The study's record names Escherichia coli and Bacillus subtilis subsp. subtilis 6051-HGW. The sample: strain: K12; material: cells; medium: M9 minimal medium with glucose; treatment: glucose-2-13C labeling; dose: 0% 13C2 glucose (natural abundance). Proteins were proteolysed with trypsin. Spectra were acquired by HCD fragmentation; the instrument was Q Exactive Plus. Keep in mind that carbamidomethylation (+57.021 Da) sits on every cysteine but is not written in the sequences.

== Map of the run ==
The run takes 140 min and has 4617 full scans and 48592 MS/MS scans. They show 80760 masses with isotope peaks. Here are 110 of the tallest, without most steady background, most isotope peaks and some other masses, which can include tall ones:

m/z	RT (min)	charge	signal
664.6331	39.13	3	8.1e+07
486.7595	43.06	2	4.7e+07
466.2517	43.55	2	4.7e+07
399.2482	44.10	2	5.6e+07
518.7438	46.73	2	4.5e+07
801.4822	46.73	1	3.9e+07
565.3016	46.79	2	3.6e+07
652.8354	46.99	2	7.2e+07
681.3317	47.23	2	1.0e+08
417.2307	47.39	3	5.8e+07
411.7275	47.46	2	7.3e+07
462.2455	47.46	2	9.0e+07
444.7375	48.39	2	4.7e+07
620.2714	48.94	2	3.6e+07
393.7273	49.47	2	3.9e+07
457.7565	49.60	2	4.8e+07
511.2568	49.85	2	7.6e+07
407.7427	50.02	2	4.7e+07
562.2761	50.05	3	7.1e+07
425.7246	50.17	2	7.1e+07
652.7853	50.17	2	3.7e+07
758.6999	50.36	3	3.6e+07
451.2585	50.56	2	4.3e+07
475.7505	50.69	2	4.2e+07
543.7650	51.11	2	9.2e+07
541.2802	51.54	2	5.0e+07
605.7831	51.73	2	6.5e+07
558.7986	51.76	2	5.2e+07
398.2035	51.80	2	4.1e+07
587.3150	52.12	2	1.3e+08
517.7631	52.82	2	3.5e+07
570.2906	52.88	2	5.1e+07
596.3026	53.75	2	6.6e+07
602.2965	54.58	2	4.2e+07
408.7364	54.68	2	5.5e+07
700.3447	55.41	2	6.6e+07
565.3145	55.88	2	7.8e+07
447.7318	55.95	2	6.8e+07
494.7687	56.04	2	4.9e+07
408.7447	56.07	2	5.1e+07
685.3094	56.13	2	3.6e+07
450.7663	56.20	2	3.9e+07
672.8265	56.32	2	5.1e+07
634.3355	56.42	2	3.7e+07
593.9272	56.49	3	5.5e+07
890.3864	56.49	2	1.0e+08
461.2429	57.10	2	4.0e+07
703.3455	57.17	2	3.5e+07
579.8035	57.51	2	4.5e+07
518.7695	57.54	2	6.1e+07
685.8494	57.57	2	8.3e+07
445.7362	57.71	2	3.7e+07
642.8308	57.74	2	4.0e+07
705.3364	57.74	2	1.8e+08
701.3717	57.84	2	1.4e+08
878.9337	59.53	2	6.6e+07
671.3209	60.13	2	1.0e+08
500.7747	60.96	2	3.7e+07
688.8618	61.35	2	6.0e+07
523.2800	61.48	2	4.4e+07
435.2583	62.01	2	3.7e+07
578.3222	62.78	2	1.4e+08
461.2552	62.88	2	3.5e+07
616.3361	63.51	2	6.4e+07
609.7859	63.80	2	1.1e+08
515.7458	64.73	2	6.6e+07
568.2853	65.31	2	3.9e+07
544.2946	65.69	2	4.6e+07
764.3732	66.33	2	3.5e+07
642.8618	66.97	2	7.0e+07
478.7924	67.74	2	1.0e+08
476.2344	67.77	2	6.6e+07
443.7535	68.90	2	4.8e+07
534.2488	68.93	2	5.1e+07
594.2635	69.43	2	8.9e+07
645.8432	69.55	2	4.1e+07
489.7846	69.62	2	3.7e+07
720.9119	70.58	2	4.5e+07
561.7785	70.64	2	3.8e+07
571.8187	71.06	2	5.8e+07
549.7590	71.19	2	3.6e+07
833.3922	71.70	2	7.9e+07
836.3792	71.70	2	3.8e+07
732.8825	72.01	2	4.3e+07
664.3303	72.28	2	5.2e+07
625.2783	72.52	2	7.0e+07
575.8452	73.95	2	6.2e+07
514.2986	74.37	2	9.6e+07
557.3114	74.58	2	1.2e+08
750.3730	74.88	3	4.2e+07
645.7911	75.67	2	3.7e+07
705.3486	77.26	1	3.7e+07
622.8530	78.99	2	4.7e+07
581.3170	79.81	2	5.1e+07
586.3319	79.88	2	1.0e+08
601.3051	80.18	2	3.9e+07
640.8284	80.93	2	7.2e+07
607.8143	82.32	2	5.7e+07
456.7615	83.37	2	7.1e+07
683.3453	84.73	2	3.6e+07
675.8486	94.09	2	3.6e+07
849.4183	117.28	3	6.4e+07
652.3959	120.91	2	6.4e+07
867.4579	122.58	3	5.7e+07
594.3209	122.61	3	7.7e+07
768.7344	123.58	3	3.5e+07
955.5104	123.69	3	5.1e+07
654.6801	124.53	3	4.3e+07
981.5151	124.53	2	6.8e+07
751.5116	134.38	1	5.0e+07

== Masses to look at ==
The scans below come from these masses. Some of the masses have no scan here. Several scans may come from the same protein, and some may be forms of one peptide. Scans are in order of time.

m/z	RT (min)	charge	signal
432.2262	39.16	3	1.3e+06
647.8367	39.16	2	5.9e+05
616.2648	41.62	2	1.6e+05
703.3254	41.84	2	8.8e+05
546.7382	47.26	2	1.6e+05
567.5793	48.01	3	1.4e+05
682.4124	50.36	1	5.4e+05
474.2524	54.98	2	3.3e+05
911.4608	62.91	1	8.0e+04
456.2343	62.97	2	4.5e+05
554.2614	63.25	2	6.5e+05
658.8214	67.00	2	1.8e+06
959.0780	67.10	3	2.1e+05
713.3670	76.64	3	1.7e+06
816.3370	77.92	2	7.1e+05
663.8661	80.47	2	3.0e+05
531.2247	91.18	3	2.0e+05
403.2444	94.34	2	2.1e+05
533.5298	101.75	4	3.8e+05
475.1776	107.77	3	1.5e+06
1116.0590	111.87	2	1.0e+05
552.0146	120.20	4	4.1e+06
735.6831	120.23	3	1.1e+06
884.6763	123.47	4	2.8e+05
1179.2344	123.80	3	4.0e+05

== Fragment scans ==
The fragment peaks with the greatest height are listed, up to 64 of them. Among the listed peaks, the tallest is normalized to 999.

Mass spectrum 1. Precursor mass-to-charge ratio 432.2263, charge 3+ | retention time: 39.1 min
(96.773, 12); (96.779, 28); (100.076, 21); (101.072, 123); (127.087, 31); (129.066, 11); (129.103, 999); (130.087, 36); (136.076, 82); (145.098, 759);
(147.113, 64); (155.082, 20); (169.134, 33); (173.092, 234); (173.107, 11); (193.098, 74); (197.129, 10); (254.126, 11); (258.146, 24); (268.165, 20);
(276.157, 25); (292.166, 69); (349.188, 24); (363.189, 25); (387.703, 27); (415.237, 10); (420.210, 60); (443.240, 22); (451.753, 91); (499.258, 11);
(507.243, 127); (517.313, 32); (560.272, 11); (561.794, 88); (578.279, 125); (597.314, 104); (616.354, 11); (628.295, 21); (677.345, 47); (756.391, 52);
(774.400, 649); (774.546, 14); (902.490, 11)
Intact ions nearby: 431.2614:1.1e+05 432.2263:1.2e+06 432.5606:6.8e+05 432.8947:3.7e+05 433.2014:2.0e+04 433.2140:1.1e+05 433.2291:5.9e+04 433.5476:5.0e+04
Ion assignments: 147.113 y(1) +K; 276.157 y(2) +E; 363.189 y(3) +S; 420.210 y(4) +G; 507.243 y(5) +S; 254.126 y(5) 2+; 578.279 y(6) +A; 677.345 y(7) +V; 774.400 y(8) +P; 387.703 y(8) 2+; 902.490 y(9) +K; 451.753 y(9) 2+; 561.794 y(11) 2+ +GY; 597.314 y(12) 2+ +A; 173.092 b(2) +TA; 129.103 y(1)-H2O; 130.087 y(1)-NH3; 258.146 y(2)-H2O; 560.272 y(6)-H2O; 756.391 y(8)-H2O; 443.240 y(9)-NH3 2+; 155.082 b(2)-H2O; 145.098 a(2); 101.072 int. AG-CO; 129.066 int. AG; 169.134 int. PV-CO; 197.129 int. PV; 268.165 int. PVA; 292.166 int. YK; 349.188 int. GYK; 136.076 imm(Y)
Interpretation: TAGYKPVASGSEK (confident)
Source protein: ATP-dependent dethiobiotin synthetase BioD 1 (bioD1, P13000)

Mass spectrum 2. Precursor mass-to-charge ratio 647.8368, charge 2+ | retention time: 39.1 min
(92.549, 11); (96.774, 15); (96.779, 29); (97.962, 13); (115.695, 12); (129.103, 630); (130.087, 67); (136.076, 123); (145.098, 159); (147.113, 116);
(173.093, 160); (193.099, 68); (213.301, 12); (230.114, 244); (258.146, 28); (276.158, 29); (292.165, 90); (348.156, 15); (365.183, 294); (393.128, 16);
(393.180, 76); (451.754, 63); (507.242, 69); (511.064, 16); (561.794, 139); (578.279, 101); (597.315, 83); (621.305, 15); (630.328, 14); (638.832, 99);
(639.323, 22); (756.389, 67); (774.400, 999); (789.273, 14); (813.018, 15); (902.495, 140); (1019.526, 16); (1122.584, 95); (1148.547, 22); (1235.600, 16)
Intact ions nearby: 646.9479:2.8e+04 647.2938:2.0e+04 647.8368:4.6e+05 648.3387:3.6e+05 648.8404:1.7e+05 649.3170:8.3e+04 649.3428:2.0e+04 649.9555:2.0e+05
Same neutral mass as scan 1, at another charge and at about the same time. Shared peaks include that scan's y(2), y(5), y(6), y(8), y(9), y(9) 2+, y(11) 2+ and y(12) 2+.
Ion assignments: 147.113 y(1) +K; 276.158 y(2) +E; 507.242 y(5) +SGS; 578.279 y(6) +A; 774.400 y(8) +PV; 902.495 y(9) +K; 451.754 y(9) 2+; 1122.584 y(11) +GY; 561.794 y(11) 2+; 597.315 y(12) 2+ +A; 173.093 b(2) +TA; 230.114 b(3) +G; 393.180 b(4) +Y; 1019.526 b(11); 1148.547 b(12) +E; 129.103 y(1)-H2O; 130.087 y(1)-NH3; 258.146 y(2)-H2O; 756.389 y(8)-H2O; 145.098 a(2); 365.183 a(4); 638.832 parent-H2O 2+; 639.323 parent-NH3 2+; 292.165 int. YK; 136.076 imm(Y)
Interpretation: TAGYKPVASGSEK (confident)
Source protein: ATP-dependent dethiobiotin synthetase BioD 1 (bioD1, P13000)

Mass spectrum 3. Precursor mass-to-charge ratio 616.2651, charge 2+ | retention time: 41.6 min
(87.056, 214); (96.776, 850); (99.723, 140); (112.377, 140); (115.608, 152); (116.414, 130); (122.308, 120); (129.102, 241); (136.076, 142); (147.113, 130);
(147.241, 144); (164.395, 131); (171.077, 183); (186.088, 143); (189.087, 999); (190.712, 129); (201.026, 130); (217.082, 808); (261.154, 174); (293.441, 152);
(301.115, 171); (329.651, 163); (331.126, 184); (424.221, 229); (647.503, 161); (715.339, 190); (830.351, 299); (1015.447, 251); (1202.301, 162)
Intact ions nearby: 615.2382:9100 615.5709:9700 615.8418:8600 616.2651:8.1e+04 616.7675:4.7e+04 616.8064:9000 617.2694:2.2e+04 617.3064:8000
Ion assignments: 147.113 y(1) +K; 261.154 y(2) +N; 424.221 y(3) +Y; 715.339 y(5) +YQ; 1015.447 y(8) +NAD; 217.082 b(2) +SE; 331.126 b(3) +N; 129.102 y(1)-H2O; 189.087 a(2); 186.088 int. NA; 301.115 int. NAD; 87.056 imm(N); 136.076 imm(Y)
Interpretation: SENADYQYNK (confident)
Source protein: Transcription elongation factor GreB (greB, P64274)

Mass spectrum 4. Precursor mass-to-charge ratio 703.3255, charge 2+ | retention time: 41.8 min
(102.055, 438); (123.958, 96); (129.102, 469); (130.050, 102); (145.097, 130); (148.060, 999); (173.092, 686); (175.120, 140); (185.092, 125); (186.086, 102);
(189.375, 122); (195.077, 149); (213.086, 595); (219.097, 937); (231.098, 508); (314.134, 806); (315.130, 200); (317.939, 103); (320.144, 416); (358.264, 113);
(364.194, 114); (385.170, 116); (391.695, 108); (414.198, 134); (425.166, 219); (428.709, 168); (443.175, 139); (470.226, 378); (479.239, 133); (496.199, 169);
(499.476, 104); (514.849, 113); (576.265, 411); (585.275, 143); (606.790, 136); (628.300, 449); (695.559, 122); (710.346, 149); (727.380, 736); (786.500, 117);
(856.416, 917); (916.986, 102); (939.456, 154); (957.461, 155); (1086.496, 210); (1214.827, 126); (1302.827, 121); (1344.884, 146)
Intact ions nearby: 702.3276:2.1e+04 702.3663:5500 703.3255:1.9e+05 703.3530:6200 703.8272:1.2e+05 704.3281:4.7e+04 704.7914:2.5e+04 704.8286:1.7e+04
Ion assignments: 148.060 y(1) +E; 219.097 y(2) +A; 320.144 y(3) +T; 186.086 b(2) +NA; 628.300 b(6); 727.380 b(7) +V; 364.194 b(7) 2+; 856.416 b(8) +E; 428.709 b(8) 2+; 957.461 b(9) +T; 479.239 b(9) 2+; 1086.496 b(10) +E; 130.050 y(1)-H2O; 710.346 b(7)-NH3; 939.456 b(9)-H2O; 470.226 b(9)-H2O 2+; 585.275 b(11)-H2O 2+; 145.097 int. TA-CO; 173.092 int. TA; 213.086 int. ET-H2O; 231.098 int. ET; 315.130 int. NEA; 414.198 int. NEAV; 102.055 imm(E)
Interpretation: NAKNEAVETETAE (confident)
Source protein: Uncharacterized Nudix hydrolase YfcD (yfcD, P65558)

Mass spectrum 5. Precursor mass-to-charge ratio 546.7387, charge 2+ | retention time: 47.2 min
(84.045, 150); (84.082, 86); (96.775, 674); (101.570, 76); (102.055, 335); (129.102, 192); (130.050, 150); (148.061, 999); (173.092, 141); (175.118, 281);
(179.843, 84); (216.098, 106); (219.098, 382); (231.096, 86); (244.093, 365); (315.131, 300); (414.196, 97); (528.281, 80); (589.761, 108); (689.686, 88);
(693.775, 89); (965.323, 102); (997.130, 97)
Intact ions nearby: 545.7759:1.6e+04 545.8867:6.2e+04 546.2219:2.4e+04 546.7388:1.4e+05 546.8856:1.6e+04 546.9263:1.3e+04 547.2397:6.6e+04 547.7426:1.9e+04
Relative to scan 4, this peptide measures about 313.17 Da lighter. Recurring here: that scan's y(1) and y(2). Shifted by that mass: that scan's b(6) to 315.131 (b(3) here), b(7) to 414.196 (b(4) here).
Ion assignments: 148.061 y(1) +E; 219.098 y(2) +A; 244.093 b(2) +NE; 315.131 b(3) +A; 414.196 b(4) +V; 130.050 y(1)-H2O; 216.098 a(2); 173.092 int. TA; 231.096 int. ET; 84.045 imm(E-H2O); 102.055 imm(E)
Interpretation: NEAVETETAE (confident)
Source protein: Uncharacterized Nudix hydrolase YfcD (yfcD, P65558)

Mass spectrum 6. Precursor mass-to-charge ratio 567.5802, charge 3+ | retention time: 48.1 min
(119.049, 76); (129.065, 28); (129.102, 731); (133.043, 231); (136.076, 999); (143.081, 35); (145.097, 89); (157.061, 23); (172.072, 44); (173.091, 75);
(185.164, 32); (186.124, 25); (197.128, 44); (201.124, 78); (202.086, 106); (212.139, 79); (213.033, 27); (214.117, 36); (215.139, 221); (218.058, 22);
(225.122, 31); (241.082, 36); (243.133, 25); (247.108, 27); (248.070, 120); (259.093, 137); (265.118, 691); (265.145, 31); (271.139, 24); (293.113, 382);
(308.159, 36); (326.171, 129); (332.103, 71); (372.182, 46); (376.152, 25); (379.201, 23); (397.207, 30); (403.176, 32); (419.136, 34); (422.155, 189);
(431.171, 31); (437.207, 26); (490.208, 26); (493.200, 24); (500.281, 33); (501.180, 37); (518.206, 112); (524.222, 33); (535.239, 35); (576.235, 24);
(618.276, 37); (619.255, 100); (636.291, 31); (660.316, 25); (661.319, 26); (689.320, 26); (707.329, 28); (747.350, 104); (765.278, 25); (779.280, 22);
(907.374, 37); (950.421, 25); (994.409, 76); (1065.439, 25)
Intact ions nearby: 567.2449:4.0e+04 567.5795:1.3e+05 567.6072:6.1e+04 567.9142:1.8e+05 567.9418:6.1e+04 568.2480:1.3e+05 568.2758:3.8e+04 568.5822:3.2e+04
Ion assignments: none
Interpretation: unknown

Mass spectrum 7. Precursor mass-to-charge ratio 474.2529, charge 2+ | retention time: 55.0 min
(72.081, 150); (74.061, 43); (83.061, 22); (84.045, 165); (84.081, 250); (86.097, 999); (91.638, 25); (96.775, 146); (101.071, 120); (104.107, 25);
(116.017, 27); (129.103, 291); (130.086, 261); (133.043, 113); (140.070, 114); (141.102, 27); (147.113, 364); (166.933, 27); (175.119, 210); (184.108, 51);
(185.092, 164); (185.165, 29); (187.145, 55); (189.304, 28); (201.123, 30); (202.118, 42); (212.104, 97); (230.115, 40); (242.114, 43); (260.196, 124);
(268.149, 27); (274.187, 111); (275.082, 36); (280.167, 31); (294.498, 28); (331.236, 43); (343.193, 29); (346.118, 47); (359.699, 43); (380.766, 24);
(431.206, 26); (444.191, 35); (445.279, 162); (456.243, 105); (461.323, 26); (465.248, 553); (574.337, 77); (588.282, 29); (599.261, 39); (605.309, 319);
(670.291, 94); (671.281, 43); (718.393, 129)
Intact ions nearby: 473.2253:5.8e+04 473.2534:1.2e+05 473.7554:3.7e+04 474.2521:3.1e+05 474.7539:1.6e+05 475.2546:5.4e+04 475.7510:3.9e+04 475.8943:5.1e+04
Ion assignments: 147.113 y(1) +K; 260.196 y(2) +L; 331.236 y(3) +A; 445.279 y(4) +N; 605.309 y(5) +C; 718.393 y(6) +L; 359.699 y(6) 2+; 230.115 b(2) +QT; 343.193 b(3) +L; 129.103 y(1)-H2O; 130.086 y(1)-NH3; 588.282 y(5)-NH3; 212.104 b(2)-H2O; 599.261 b(5)-H2O; 670.291 b(6)-H2O; 671.281 b(6)-NH3; 101.071 a(1); 202.118 a(2); 465.248 parent-H2O 2+; 275.082 int. CN; 346.118 int. CNA; 74.061 imm(T); 84.045 imm(Q-NH3); 84.081 imm(K-NH3); 86.097 imm(L/I); 133.043 imm(C(cam))
Interpretation: QTLCNALK (confident)
Source protein: Uncharacterized protein YdhQ (ydhQ, Q8X621)

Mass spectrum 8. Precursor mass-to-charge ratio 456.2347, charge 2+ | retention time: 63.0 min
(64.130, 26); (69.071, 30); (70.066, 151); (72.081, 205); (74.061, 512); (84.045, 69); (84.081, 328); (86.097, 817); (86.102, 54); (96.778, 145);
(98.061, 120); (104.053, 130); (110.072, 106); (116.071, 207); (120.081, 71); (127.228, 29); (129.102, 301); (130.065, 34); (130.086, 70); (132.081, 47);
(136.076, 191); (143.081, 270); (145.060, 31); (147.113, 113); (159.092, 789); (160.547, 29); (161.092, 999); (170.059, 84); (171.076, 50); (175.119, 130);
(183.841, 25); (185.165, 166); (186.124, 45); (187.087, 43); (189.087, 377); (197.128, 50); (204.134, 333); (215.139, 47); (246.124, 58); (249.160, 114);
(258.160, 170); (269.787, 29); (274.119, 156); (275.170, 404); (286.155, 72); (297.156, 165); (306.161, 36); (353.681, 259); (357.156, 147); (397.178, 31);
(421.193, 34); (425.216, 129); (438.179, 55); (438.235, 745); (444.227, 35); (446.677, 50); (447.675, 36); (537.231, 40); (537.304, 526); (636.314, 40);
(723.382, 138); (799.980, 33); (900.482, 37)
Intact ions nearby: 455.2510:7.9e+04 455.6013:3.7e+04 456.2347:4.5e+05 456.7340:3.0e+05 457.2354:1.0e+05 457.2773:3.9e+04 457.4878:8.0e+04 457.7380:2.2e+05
Ion assignments: 147.113 y(1) +K; 204.134 y(2) +G; 275.170 y(3) +A; 438.235 y(4) +Y; 537.304 y(5) +V; 723.382 y(6) +W; 189.087 b(2) +TS; 129.102 y(1)-H2O; 130.086 y(1)-NH3; 186.124 y(2)-H2O; 353.681 y(6)-NH3 2+; 171.076 b(2)-H2O; 357.156 b(3)-H2O; 74.061 a(1); 161.092 a(2); 246.124 int. SW-CO; 258.160 int. WV-CO; 274.119 int. SW; 286.155 int. WV; 72.081 imm(V); 84.081 imm(K-NH3); 136.076 imm(Y); 159.092 imm(W)
Interpretation: TSWVYAGK (confident)
Source protein: dTDP-4-dehydrorhamnose reductase (rfbD, P37760)

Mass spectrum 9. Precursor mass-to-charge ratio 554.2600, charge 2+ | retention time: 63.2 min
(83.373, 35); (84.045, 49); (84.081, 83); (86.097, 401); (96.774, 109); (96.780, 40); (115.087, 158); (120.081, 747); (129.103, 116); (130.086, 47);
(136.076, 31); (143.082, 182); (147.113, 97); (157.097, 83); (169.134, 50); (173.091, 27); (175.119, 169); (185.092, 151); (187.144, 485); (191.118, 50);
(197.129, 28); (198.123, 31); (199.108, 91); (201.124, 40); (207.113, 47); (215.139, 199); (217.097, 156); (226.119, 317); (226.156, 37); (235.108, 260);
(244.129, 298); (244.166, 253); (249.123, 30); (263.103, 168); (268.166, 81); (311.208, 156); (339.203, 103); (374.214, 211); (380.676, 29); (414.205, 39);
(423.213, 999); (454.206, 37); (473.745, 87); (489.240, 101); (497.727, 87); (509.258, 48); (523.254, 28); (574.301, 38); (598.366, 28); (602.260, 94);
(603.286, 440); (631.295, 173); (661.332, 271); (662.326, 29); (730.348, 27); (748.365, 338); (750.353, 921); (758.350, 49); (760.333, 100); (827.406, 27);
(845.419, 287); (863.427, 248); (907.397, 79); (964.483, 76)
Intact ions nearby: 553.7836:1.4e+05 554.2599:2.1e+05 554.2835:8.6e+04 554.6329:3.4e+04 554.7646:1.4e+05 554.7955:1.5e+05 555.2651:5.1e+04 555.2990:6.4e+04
Ion assignments: 147.113 y(1) +K; 244.166 y(2) +P; 574.301 y(5) +GCL; 661.332 y(6) +S; 748.365 y(7) +S; 845.419 y(8) +P; 423.213 y(8) 2+; 263.103 b(2) +FD; 129.103 y(1)-H2O; 130.086 y(1)-NH3; 226.156 y(2)-H2O; 730.348 y(7)-H2O; 827.406 y(8)-H2O; 414.205 y(8)-H2O 2+; 235.108 a(2); 602.260 int. PSSGCL; 84.081 imm(K-NH3); 86.097 imm(L/I); 120.081 imm(F)
Interpretation: FDPSSGCLPK (confident)
Source protein: 1-deoxy-D-xylulose-5-phosphate synthase (dxs, Q8XE76)
Looks chimeric with: AATLFNDAQR, 2+, precursor 553.78. Ions: 143.082 b(2); 175.119 y(1); 244.129 b(3); 374.214 y(3); 489.240 y(4); 603.286 y(5); 750.353 y(6); 964.483 y(8)

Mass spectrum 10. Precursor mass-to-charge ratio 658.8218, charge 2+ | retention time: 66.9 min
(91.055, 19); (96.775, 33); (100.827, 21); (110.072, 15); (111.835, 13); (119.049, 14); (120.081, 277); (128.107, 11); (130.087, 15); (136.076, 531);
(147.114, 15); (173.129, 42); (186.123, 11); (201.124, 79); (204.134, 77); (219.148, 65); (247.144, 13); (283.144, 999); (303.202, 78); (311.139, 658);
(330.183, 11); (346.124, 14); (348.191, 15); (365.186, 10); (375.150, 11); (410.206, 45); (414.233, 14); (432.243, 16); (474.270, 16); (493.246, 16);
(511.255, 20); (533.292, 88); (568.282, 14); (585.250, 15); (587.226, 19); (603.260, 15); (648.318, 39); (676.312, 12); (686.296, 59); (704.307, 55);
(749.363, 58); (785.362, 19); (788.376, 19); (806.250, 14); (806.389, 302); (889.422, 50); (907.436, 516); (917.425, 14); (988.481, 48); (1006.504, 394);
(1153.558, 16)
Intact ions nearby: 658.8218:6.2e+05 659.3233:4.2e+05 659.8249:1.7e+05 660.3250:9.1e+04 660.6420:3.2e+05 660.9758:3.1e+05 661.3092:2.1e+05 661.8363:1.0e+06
Ion assignments: 147.114 y(1) +K; 204.134 y(2) +G; 303.202 y(3) +V; 432.243 y(4) +E; 533.292 y(5) +T; 648.318 y(6) +D; 749.363 y(7) +T; 806.389 y(8) +G; 907.436 y(9) +T; 1006.504 y(10) +V; 311.139 b(2) +YF; 410.206 b(3) +V; 511.255 b(4) +T; 130.087 y(1)-NH3; 186.123 y(2)-H2O; 414.233 y(4)-H2O; 788.376 y(8)-H2O; 889.422 y(9)-H2O; 493.246 b(4)-H2O; 283.144 a(2); 173.129 int. VT-CO; 201.124 int. VT; 219.148 int. FV-CO; 247.144 int. FV; 330.183 int. FVT-H2O; 346.124 int. DTE; 348.191 int. FVT; 375.150 int. TGTD; 120.081 imm(F); 136.076 imm(Y)
Interpretation: YFVTGTDTEVGK (confident)
Source protein: ATP-dependent dethiobiotin synthetase BioD 1 (bioD1, P13000)

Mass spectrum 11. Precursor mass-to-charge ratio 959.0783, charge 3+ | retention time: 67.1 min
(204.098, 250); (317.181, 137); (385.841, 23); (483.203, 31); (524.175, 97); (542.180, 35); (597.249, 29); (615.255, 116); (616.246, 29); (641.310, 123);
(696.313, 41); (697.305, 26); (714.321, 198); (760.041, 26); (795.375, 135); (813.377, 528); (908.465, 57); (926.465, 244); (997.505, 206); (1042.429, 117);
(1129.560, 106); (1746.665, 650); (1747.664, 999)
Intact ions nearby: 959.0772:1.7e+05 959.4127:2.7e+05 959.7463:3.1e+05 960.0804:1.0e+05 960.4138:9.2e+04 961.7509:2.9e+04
Ion assignments: none
Interpretation: none found

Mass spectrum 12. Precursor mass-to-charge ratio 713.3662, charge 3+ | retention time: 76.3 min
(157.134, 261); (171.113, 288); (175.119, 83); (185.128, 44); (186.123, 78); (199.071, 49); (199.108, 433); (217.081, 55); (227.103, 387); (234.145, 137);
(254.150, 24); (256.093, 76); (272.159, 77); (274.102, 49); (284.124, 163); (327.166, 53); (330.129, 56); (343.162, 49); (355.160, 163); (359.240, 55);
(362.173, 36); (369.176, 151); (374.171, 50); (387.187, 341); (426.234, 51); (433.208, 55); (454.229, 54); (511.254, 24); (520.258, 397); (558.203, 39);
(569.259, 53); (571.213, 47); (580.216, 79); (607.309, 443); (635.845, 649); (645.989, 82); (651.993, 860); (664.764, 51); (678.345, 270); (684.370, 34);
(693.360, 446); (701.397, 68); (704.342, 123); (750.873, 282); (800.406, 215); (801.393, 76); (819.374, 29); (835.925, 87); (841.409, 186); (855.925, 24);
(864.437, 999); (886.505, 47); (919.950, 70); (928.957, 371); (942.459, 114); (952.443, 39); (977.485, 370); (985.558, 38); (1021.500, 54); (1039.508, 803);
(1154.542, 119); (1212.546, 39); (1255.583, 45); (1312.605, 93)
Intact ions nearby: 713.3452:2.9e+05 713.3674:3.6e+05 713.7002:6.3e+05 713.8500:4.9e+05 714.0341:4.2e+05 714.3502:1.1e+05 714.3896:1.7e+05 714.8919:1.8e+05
Ion assignments: none
Interpretation: no reliable match
Part of the spectrum fits: IGTDPTYAPFESK, 2+, precursor 713.35. Ions: 171.113 b(2); 234.145 y(2); 272.159 b(3); 387.187 b(4); 607.309 y(5); 678.345 y(6); 841.409 y(7); 942.459 y(8); 1039.508 y(9); 1154.542 y(10); 1255.583 y(11); 1312.605 y(12)

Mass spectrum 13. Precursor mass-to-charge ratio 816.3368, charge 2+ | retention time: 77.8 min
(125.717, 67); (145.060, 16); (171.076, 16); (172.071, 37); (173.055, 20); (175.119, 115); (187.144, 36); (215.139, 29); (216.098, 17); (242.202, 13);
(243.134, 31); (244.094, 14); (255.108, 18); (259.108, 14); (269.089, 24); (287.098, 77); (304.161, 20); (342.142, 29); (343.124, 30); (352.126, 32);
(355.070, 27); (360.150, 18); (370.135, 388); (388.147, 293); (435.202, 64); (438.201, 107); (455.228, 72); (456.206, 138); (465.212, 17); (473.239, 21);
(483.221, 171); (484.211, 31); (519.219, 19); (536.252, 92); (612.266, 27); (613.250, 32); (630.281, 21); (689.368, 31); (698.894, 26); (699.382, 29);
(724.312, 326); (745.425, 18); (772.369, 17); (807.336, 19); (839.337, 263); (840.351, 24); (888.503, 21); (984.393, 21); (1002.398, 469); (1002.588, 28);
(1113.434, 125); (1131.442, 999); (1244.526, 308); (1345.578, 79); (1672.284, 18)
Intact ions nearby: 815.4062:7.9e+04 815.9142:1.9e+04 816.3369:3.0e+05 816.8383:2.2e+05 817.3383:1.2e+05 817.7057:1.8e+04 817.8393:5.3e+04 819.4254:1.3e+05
Ion assignments: 175.119 y(1) +R; 304.161 y(2) +E; 435.202 y(3) +M; 536.252 y(4) +T; 724.312 y(6) +GM; 839.337 y(7) +D; 1002.398 y(8) +Y; 1131.442 y(9) +E; 1244.526 y(10) +I; 1345.578 y(11) +T; 173.055 b(2) +DG; 287.098 b(3) +N; 388.147 b(4) +T; 519.219 y(4)-NH3; 984.393 y(8)-H2O; 1113.434 y(9)-H2O; 269.089 b(3)-H2O; 370.135 b(4)-H2O; 483.221 b(5)-H2O; 612.266 b(6)-H2O; 613.250 b(6)-NH3; 145.060 a(2); 360.150 a(4); 807.336 parent-H2O 2+; 172.071 int. GN; 187.144 int. TI-CO; 215.139 int. TI; 216.098 int. NT; 243.134 int. IE
Interpretation: DGNTIEYDGMTMER (confident)
Source protein: Uncharacterized lipoprotein YedD (yedD, P31063)

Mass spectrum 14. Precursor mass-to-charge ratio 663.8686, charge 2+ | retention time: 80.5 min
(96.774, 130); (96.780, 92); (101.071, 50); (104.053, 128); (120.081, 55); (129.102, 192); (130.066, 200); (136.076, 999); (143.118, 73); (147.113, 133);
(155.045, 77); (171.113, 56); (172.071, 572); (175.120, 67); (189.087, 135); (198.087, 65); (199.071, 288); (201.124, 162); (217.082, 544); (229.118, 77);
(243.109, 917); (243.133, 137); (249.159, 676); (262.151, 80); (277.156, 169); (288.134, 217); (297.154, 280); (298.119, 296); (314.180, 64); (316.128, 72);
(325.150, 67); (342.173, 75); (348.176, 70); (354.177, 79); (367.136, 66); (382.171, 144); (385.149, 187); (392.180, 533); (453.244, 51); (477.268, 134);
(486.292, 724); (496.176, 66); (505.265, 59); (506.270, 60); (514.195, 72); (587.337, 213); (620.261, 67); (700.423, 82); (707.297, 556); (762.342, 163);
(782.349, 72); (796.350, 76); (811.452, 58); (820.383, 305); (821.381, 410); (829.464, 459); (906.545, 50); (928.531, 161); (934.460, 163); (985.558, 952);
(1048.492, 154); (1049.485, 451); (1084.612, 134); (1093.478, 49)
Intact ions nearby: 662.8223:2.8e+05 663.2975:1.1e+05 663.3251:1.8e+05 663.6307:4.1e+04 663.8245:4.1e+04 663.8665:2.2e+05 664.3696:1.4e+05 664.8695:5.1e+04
Ion assignments: 147.113 y(1) +K; 486.292 y(4) +PLE; 587.337 y(5) +T; 700.423 y(6) +L; 829.464 y(7) +E; 928.531 y(8) +V; 985.558 y(9) +G; 1084.612 y(10) +V; 172.071 b(2) +GN; 243.109 b(3) +A; 342.173 b(4) +V; 129.102 y(1)-H2O; 811.452 y(7)-H2O; 155.045 b(2)-NH3; 325.150 b(4)-NH3; 382.171 b(5)-NH3; 314.180 a(4)
Interpretation: GNAVGVELTPLEK (confident)
Source protein: 1-deoxy-D-xylulose-5-phosphate synthase (dxs, Q8XE76)
Looks chimeric with: YLDLISNDESR, 2+, precursor 662.82. Ions: 175.120 y(1); 262.151 y(2); 277.156 b(2); 392.180 b(3); 505.265 b(4); 620.261 y(5); 707.297 y(6); 820.383 y(7); 1048.492 y(9)

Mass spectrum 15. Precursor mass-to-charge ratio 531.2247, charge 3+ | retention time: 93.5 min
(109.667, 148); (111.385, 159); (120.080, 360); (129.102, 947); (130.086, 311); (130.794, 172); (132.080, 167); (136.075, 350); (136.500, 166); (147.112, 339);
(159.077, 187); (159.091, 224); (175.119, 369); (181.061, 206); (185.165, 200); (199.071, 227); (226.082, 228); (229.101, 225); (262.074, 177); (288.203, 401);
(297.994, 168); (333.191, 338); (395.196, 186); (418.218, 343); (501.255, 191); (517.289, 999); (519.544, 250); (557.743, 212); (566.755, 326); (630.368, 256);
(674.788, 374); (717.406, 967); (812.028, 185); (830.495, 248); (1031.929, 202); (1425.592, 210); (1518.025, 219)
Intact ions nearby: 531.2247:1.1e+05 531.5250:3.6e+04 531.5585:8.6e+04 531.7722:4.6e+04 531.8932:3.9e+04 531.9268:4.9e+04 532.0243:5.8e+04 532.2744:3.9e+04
Ion assignments: none
Interpretation: unassigned

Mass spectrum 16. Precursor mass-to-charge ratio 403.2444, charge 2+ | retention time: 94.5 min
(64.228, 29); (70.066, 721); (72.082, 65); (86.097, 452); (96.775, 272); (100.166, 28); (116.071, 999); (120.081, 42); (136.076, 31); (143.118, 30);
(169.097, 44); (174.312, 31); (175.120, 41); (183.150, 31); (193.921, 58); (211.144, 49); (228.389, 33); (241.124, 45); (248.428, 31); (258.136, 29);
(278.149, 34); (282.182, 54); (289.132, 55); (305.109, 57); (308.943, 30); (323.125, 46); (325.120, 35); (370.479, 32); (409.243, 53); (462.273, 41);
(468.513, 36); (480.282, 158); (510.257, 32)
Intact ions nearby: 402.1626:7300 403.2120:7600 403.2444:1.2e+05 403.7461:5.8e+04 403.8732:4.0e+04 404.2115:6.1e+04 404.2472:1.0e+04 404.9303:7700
Ion assignments: 116.071 y(1) +P; 169.097 b(2) +AP; 282.182 b(3) +L; 480.282 b(5) +PT; 211.144 y(2)-H2O; 409.243 y(4)-H2O; 462.273 b(5)-H2O; 70.066 imm(P); 86.097 imm(L/I)
Interpretation: APLPTPLP (probable)
Source protein: Uncharacterized lipoprotein YedD (yedD, P31063)

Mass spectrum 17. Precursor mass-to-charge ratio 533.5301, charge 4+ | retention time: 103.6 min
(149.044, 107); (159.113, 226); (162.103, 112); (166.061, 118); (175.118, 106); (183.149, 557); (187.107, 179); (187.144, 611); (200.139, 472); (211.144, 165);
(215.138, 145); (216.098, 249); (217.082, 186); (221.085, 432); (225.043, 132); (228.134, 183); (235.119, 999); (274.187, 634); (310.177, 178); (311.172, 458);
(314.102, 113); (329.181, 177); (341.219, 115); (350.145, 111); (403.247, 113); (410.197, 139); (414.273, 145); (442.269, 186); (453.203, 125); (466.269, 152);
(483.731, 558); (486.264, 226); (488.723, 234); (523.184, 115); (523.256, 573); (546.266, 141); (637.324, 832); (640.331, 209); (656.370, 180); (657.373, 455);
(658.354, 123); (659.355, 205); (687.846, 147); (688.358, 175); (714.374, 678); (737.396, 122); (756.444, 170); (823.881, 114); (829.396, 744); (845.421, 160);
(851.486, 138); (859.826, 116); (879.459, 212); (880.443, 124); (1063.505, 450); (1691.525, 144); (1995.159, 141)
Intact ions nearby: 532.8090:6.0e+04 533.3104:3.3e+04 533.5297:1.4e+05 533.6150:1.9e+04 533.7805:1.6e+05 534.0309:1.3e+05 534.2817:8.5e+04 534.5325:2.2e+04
Ion assignments: 341.219 y(3) +PPK; 714.374 y(6) +GCR; 829.396 y(7) +N[Deamidated]; 483.731 y(8) 2+ +H; 1063.505 y(9) +P; 637.324 y(11) 2+ +PI; 687.846 y(12) 2+ +T; 845.421 y(15) 2+ +TDV; 215.138 b(2) +IT; 329.181 b(3) +N; 442.269 b(4) +I; 311.172 b(3)-H2O; 640.331 b(6)-H2O; 187.144 a(2); 414.273 a(4); 350.145 int. PHN[Deamidated]
Interpretation: ITNITDVTPIPHN[Deamidated]GCRPPK (confident)
Source protein: Small ribosomal subunit protein uS11 (rpsK, P0A7S1)

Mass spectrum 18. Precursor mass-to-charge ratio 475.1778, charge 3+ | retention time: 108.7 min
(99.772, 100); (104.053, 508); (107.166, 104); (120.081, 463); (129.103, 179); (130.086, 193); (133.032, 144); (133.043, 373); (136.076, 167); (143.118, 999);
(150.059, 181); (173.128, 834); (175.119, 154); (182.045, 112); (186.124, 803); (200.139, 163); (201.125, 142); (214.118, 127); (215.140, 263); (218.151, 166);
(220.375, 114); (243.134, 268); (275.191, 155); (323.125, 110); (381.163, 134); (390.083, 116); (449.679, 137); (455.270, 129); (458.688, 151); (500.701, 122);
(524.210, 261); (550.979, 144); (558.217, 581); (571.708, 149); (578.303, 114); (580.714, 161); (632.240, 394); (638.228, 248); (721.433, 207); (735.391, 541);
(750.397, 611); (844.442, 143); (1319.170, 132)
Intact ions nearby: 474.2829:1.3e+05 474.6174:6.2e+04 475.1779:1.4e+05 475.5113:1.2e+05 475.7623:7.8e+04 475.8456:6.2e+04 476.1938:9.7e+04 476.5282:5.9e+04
Ion assignments: none
Interpretation: no reliable match

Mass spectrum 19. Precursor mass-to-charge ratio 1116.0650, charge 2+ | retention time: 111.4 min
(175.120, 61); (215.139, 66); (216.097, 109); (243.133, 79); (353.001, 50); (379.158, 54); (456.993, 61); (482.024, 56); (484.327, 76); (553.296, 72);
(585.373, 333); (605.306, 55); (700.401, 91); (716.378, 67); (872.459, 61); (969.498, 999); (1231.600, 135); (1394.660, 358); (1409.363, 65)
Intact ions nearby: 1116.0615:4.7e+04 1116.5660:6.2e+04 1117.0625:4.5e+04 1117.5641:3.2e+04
Ion assignments: none
Interpretation: unidentified

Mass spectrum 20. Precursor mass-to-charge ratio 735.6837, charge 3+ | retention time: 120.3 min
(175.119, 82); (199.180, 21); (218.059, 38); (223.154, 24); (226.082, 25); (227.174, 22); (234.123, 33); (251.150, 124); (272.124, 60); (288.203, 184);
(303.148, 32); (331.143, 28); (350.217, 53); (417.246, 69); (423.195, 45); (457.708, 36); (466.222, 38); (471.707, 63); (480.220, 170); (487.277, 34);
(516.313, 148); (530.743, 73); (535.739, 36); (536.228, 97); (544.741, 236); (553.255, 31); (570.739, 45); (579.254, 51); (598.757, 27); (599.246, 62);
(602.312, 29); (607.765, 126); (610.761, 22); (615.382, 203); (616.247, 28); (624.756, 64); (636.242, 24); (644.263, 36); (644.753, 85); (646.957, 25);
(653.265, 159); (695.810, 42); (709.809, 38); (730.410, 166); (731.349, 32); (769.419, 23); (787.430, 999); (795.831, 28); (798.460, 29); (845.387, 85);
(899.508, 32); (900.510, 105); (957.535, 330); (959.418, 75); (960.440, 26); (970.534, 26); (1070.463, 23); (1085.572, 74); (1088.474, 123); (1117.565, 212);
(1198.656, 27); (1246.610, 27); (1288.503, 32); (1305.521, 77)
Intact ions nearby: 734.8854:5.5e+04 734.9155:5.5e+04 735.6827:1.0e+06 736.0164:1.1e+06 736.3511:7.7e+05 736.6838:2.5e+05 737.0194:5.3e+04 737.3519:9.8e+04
Ion assignments: 175.119 y(1) +R; 288.203 y(2) +I; 417.246 y(3) +E; 516.313 y(4) +V; 615.382 y(5) +V; 730.410 y(6) +D; 787.430 y(7) +G; 900.510 y(8) +I; 957.535 y(9) +G; 1117.565 y(10) +C; 1246.610 y(11) +E; 251.150 b(2) +LH; 350.217 b(3) +V; 487.277 b(4) +H; 731.349 b(6) +DE; 845.387 b(7) +N; 423.195 b(7) 2+; 480.220 b(8) 2+ +N; 1088.474 b(9) +E; 544.741 b(9) 2+; 624.756 b(10) 2+ +C; 1305.521 b(11) +G; 653.265 b(11) 2+; 709.809 b(12) 2+ +I; 795.831 b(14) 2+ +GD; 769.419 y(7)-H2O; 471.707 b(8)-NH3 2+; 1070.463 b(9)-H2O; 535.739 b(9)-H2O 2+; 536.228 b(9)-NH3 2+; 616.247 b(10)-NH3 2+; 1288.503 b(11)-NH3; 644.263 b(11)-H2O 2+; 644.753 b(11)-NH3 2+; 223.154 a(2); 218.059 int. CG; 272.124 int. GDV; 331.143 int. CGI
Interpretation: LHVHDENNECGIGDVVEIR (confident)
Source protein: Small ribosomal subunit protein uS17 (rpsQ, P0AG65)

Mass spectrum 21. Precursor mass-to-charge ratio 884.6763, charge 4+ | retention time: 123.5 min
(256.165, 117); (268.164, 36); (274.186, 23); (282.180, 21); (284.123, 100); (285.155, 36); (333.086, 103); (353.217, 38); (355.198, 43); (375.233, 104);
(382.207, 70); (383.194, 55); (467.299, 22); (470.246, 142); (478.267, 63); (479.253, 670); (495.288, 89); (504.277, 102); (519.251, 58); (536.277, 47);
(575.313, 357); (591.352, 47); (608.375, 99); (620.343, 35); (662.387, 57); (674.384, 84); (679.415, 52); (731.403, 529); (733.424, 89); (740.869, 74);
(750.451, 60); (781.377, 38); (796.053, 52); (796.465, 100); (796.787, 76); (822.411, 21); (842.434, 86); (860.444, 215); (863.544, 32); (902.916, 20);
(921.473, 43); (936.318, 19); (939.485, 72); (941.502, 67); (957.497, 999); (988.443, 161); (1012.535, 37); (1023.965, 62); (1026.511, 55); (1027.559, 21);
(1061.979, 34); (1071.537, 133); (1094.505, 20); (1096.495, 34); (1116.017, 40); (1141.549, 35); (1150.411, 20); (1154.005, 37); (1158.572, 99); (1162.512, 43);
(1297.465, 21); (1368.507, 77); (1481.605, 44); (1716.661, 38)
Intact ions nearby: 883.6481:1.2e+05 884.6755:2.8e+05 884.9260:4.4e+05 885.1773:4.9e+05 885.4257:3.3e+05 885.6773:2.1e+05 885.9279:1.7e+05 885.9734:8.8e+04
Ion assignments: 274.186 y(2) +VR; 375.233 y(3) +T; 504.277 y(4) +E; 575.313 y(5) +A; 674.384 y(6) +V; 731.403 y(7) +G; 860.444 y(8) +E; 957.497 y(9) +P; 479.253 y(9) 2+; 1071.537 y(10) +N; 536.277 y(10) 2+; 1158.572 y(11) +S; 256.165 b(3) +ALA; 353.217 b(4) +P; 750.451 b(8); 1116.017 b(21) 2+; 842.434 y(8)-H2O; 939.485 y(9)-H2O; 470.246 y(9)-H2O 2+; 1141.549 y(11)-NH3; 620.343 b(7)-NH3; 733.424 b(8)-NH3; 268.164 int. PLG; 282.180 int. LAP; 284.123 int. PEG; 285.155 int. LGN; 333.086 int. CGD; 382.207 int. PLGN; 383.194 int. PEGV; 495.288 int. PLGNL; 608.375 int. PLGNLI
Interpretation: ALAPLGNLIAFDVHSTDYCGDFSNPEGVAETVR (probable)
Source protein: dTDP-4-dehydrorhamnose reductase (rfbD, P37760)

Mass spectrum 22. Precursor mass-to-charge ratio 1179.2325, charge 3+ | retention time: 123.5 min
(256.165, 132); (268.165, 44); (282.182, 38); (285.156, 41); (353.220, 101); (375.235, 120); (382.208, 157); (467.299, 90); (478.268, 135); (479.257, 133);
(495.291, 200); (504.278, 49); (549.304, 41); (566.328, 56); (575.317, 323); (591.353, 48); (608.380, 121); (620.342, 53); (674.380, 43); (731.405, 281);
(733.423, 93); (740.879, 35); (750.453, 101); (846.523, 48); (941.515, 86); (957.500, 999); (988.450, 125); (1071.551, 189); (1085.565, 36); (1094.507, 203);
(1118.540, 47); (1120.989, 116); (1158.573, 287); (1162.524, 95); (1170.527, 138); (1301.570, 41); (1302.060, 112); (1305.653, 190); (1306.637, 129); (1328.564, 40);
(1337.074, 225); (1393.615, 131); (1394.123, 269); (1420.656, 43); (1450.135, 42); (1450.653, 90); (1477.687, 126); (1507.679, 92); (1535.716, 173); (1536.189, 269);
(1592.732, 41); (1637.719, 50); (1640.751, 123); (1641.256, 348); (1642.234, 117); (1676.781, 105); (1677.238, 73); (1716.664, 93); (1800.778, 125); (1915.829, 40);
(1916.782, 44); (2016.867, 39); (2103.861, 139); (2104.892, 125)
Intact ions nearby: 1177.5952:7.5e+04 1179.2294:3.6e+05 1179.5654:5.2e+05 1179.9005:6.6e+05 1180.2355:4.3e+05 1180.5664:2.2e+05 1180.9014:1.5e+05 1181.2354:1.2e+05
The same neutral mass as scan 21, in a different charge state and at about the same time. Recurring here: that scan's y(4), y(5), y(6), y(7), y(9), y(9) 2+, y(10) and y(11).
Ion assignments: 375.235 y(3) +TVR; 504.278 y(4) +E; 575.317 y(5) +A; 674.380 y(6) +V; 731.405 y(7) +G; 957.500 y(9) +PE; 479.257 y(9) 2+; 1071.551 y(10) +N; 1158.573 y(11) +S; 1305.653 y(12) +F; 1420.656 y(13) +D; 1477.687 y(14) +G; 1637.719 y(15) +C; 1800.778 y(16) +Y; 1915.829 y(17) +D; 2016.867 y(18) +T; 2103.861 y(19) +S; 1120.989 y(20) 2+ +H; 1170.527 y(21) 2+ +V; 1301.570 y(23) 2+ +FD; 1337.074 y(24) 2+ +A; 1393.615 y(25) 2+ +I; 1450.135 y(26) 2+ +L; 1535.716 y(28) 2+ +GN; 1640.751 y(30) 2+ +PL; 256.165 b(3) +ALA; 353.220 b(4) +P; 750.453 b(8); 1328.564 y(24)-NH3 2+; 620.342 b(7)-NH3; 733.423 b(8)-NH3; 846.523 b(9)-NH3; 1394.123 b(26)-H2O 2+; 1507.679 b(29)-H2O 2+; 268.165 int. PLG; 282.182 int. LAP; 285.156 int. LGN; 382.208 int. PLGN; 495.291 int. PLGNL; 608.380 int. PLGNLI; 1641.256 y(30) 2+ isotope
Interpretation: ALAPLGNLIAFDVHSTDYCGDFSNPEGVAETVR (confident)
Source protein: dTDP-4-dehydrorhamnose reductase (rfbD, P37760)

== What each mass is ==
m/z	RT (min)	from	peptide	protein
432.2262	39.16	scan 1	TAGYKPVASGSEK	bioD1
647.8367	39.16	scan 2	TAGYKPVASGSEK	bioD1
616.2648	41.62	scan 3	SENADYQYNK	greB
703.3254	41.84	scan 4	NAKNEAVETETAE	yfcD
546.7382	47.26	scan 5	NEAVETETAE	yfcD
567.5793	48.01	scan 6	unassigned	-
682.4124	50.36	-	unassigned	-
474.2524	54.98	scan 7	QTLCNALK	ydhQ
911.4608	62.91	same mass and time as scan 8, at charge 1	TSWVYAGK	rfbD
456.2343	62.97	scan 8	TSWVYAGK	rfbD
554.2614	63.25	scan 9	FDPSSGCLPK	dxs
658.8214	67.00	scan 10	YFVTGTDTEVGK	bioD1
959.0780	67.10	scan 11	unassigned	-
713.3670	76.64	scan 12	unassigned	-
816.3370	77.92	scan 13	DGNTIEYDGMTMER	yedD
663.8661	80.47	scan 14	GNAVGVELTPLEK	dxs
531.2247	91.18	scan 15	unassigned	-
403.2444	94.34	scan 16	APLPTPLP	yedD
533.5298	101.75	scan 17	ITNITDVTPIPHN[Deamidated]GCRPPK	rpsK
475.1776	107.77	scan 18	unassigned	-
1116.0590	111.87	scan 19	unassigned	-
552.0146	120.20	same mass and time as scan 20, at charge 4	LHVHDENNECGIGDVVEIR	rpsQ
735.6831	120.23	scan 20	LHVHDENNECGIGDVVEIR	rpsQ
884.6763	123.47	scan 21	ALAPLGNLIAFDVHSTDYCGDFSNPEGVAETVR	rfbD
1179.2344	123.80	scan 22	ALAPLGNLIAFDVHSTDYCGDFSNPEGVAETVR	rfbD

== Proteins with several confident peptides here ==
- Scans 1, 2 and 10: 2 peptides of ATP-dependent dethiobiotin synthetase BioD 1 (bioD1, P13000). These scans cover residues 5-16 and 34-46 of its 225 residues.
- Scans 4 and 5: 2 peptides of Uncharacterized Nudix hydrolase YfcD (yfcD, P65558). These scans cover residues 168-180 of its 180 residues.
- Scans 8, 21 and 22: 2 peptides of dTDP-4-dehydrorhamnose reductase (rfbD, P37760). These scans cover residues 19-51 and 151-158 of its 299 residues.
- Scans 9 and 14: 2 peptides of 1-deoxy-D-xylulose-5-phosphate synthase (dxs, Q8XE76). These scans cover residues 304-313 and 479-491 of its 620 residues.
- Scans 13 and 16: 2 peptides of Uncharacterized lipoprotein YedD (yedD, P31063). These scans cover residues 102-115 and 130-137 of its 137 residues.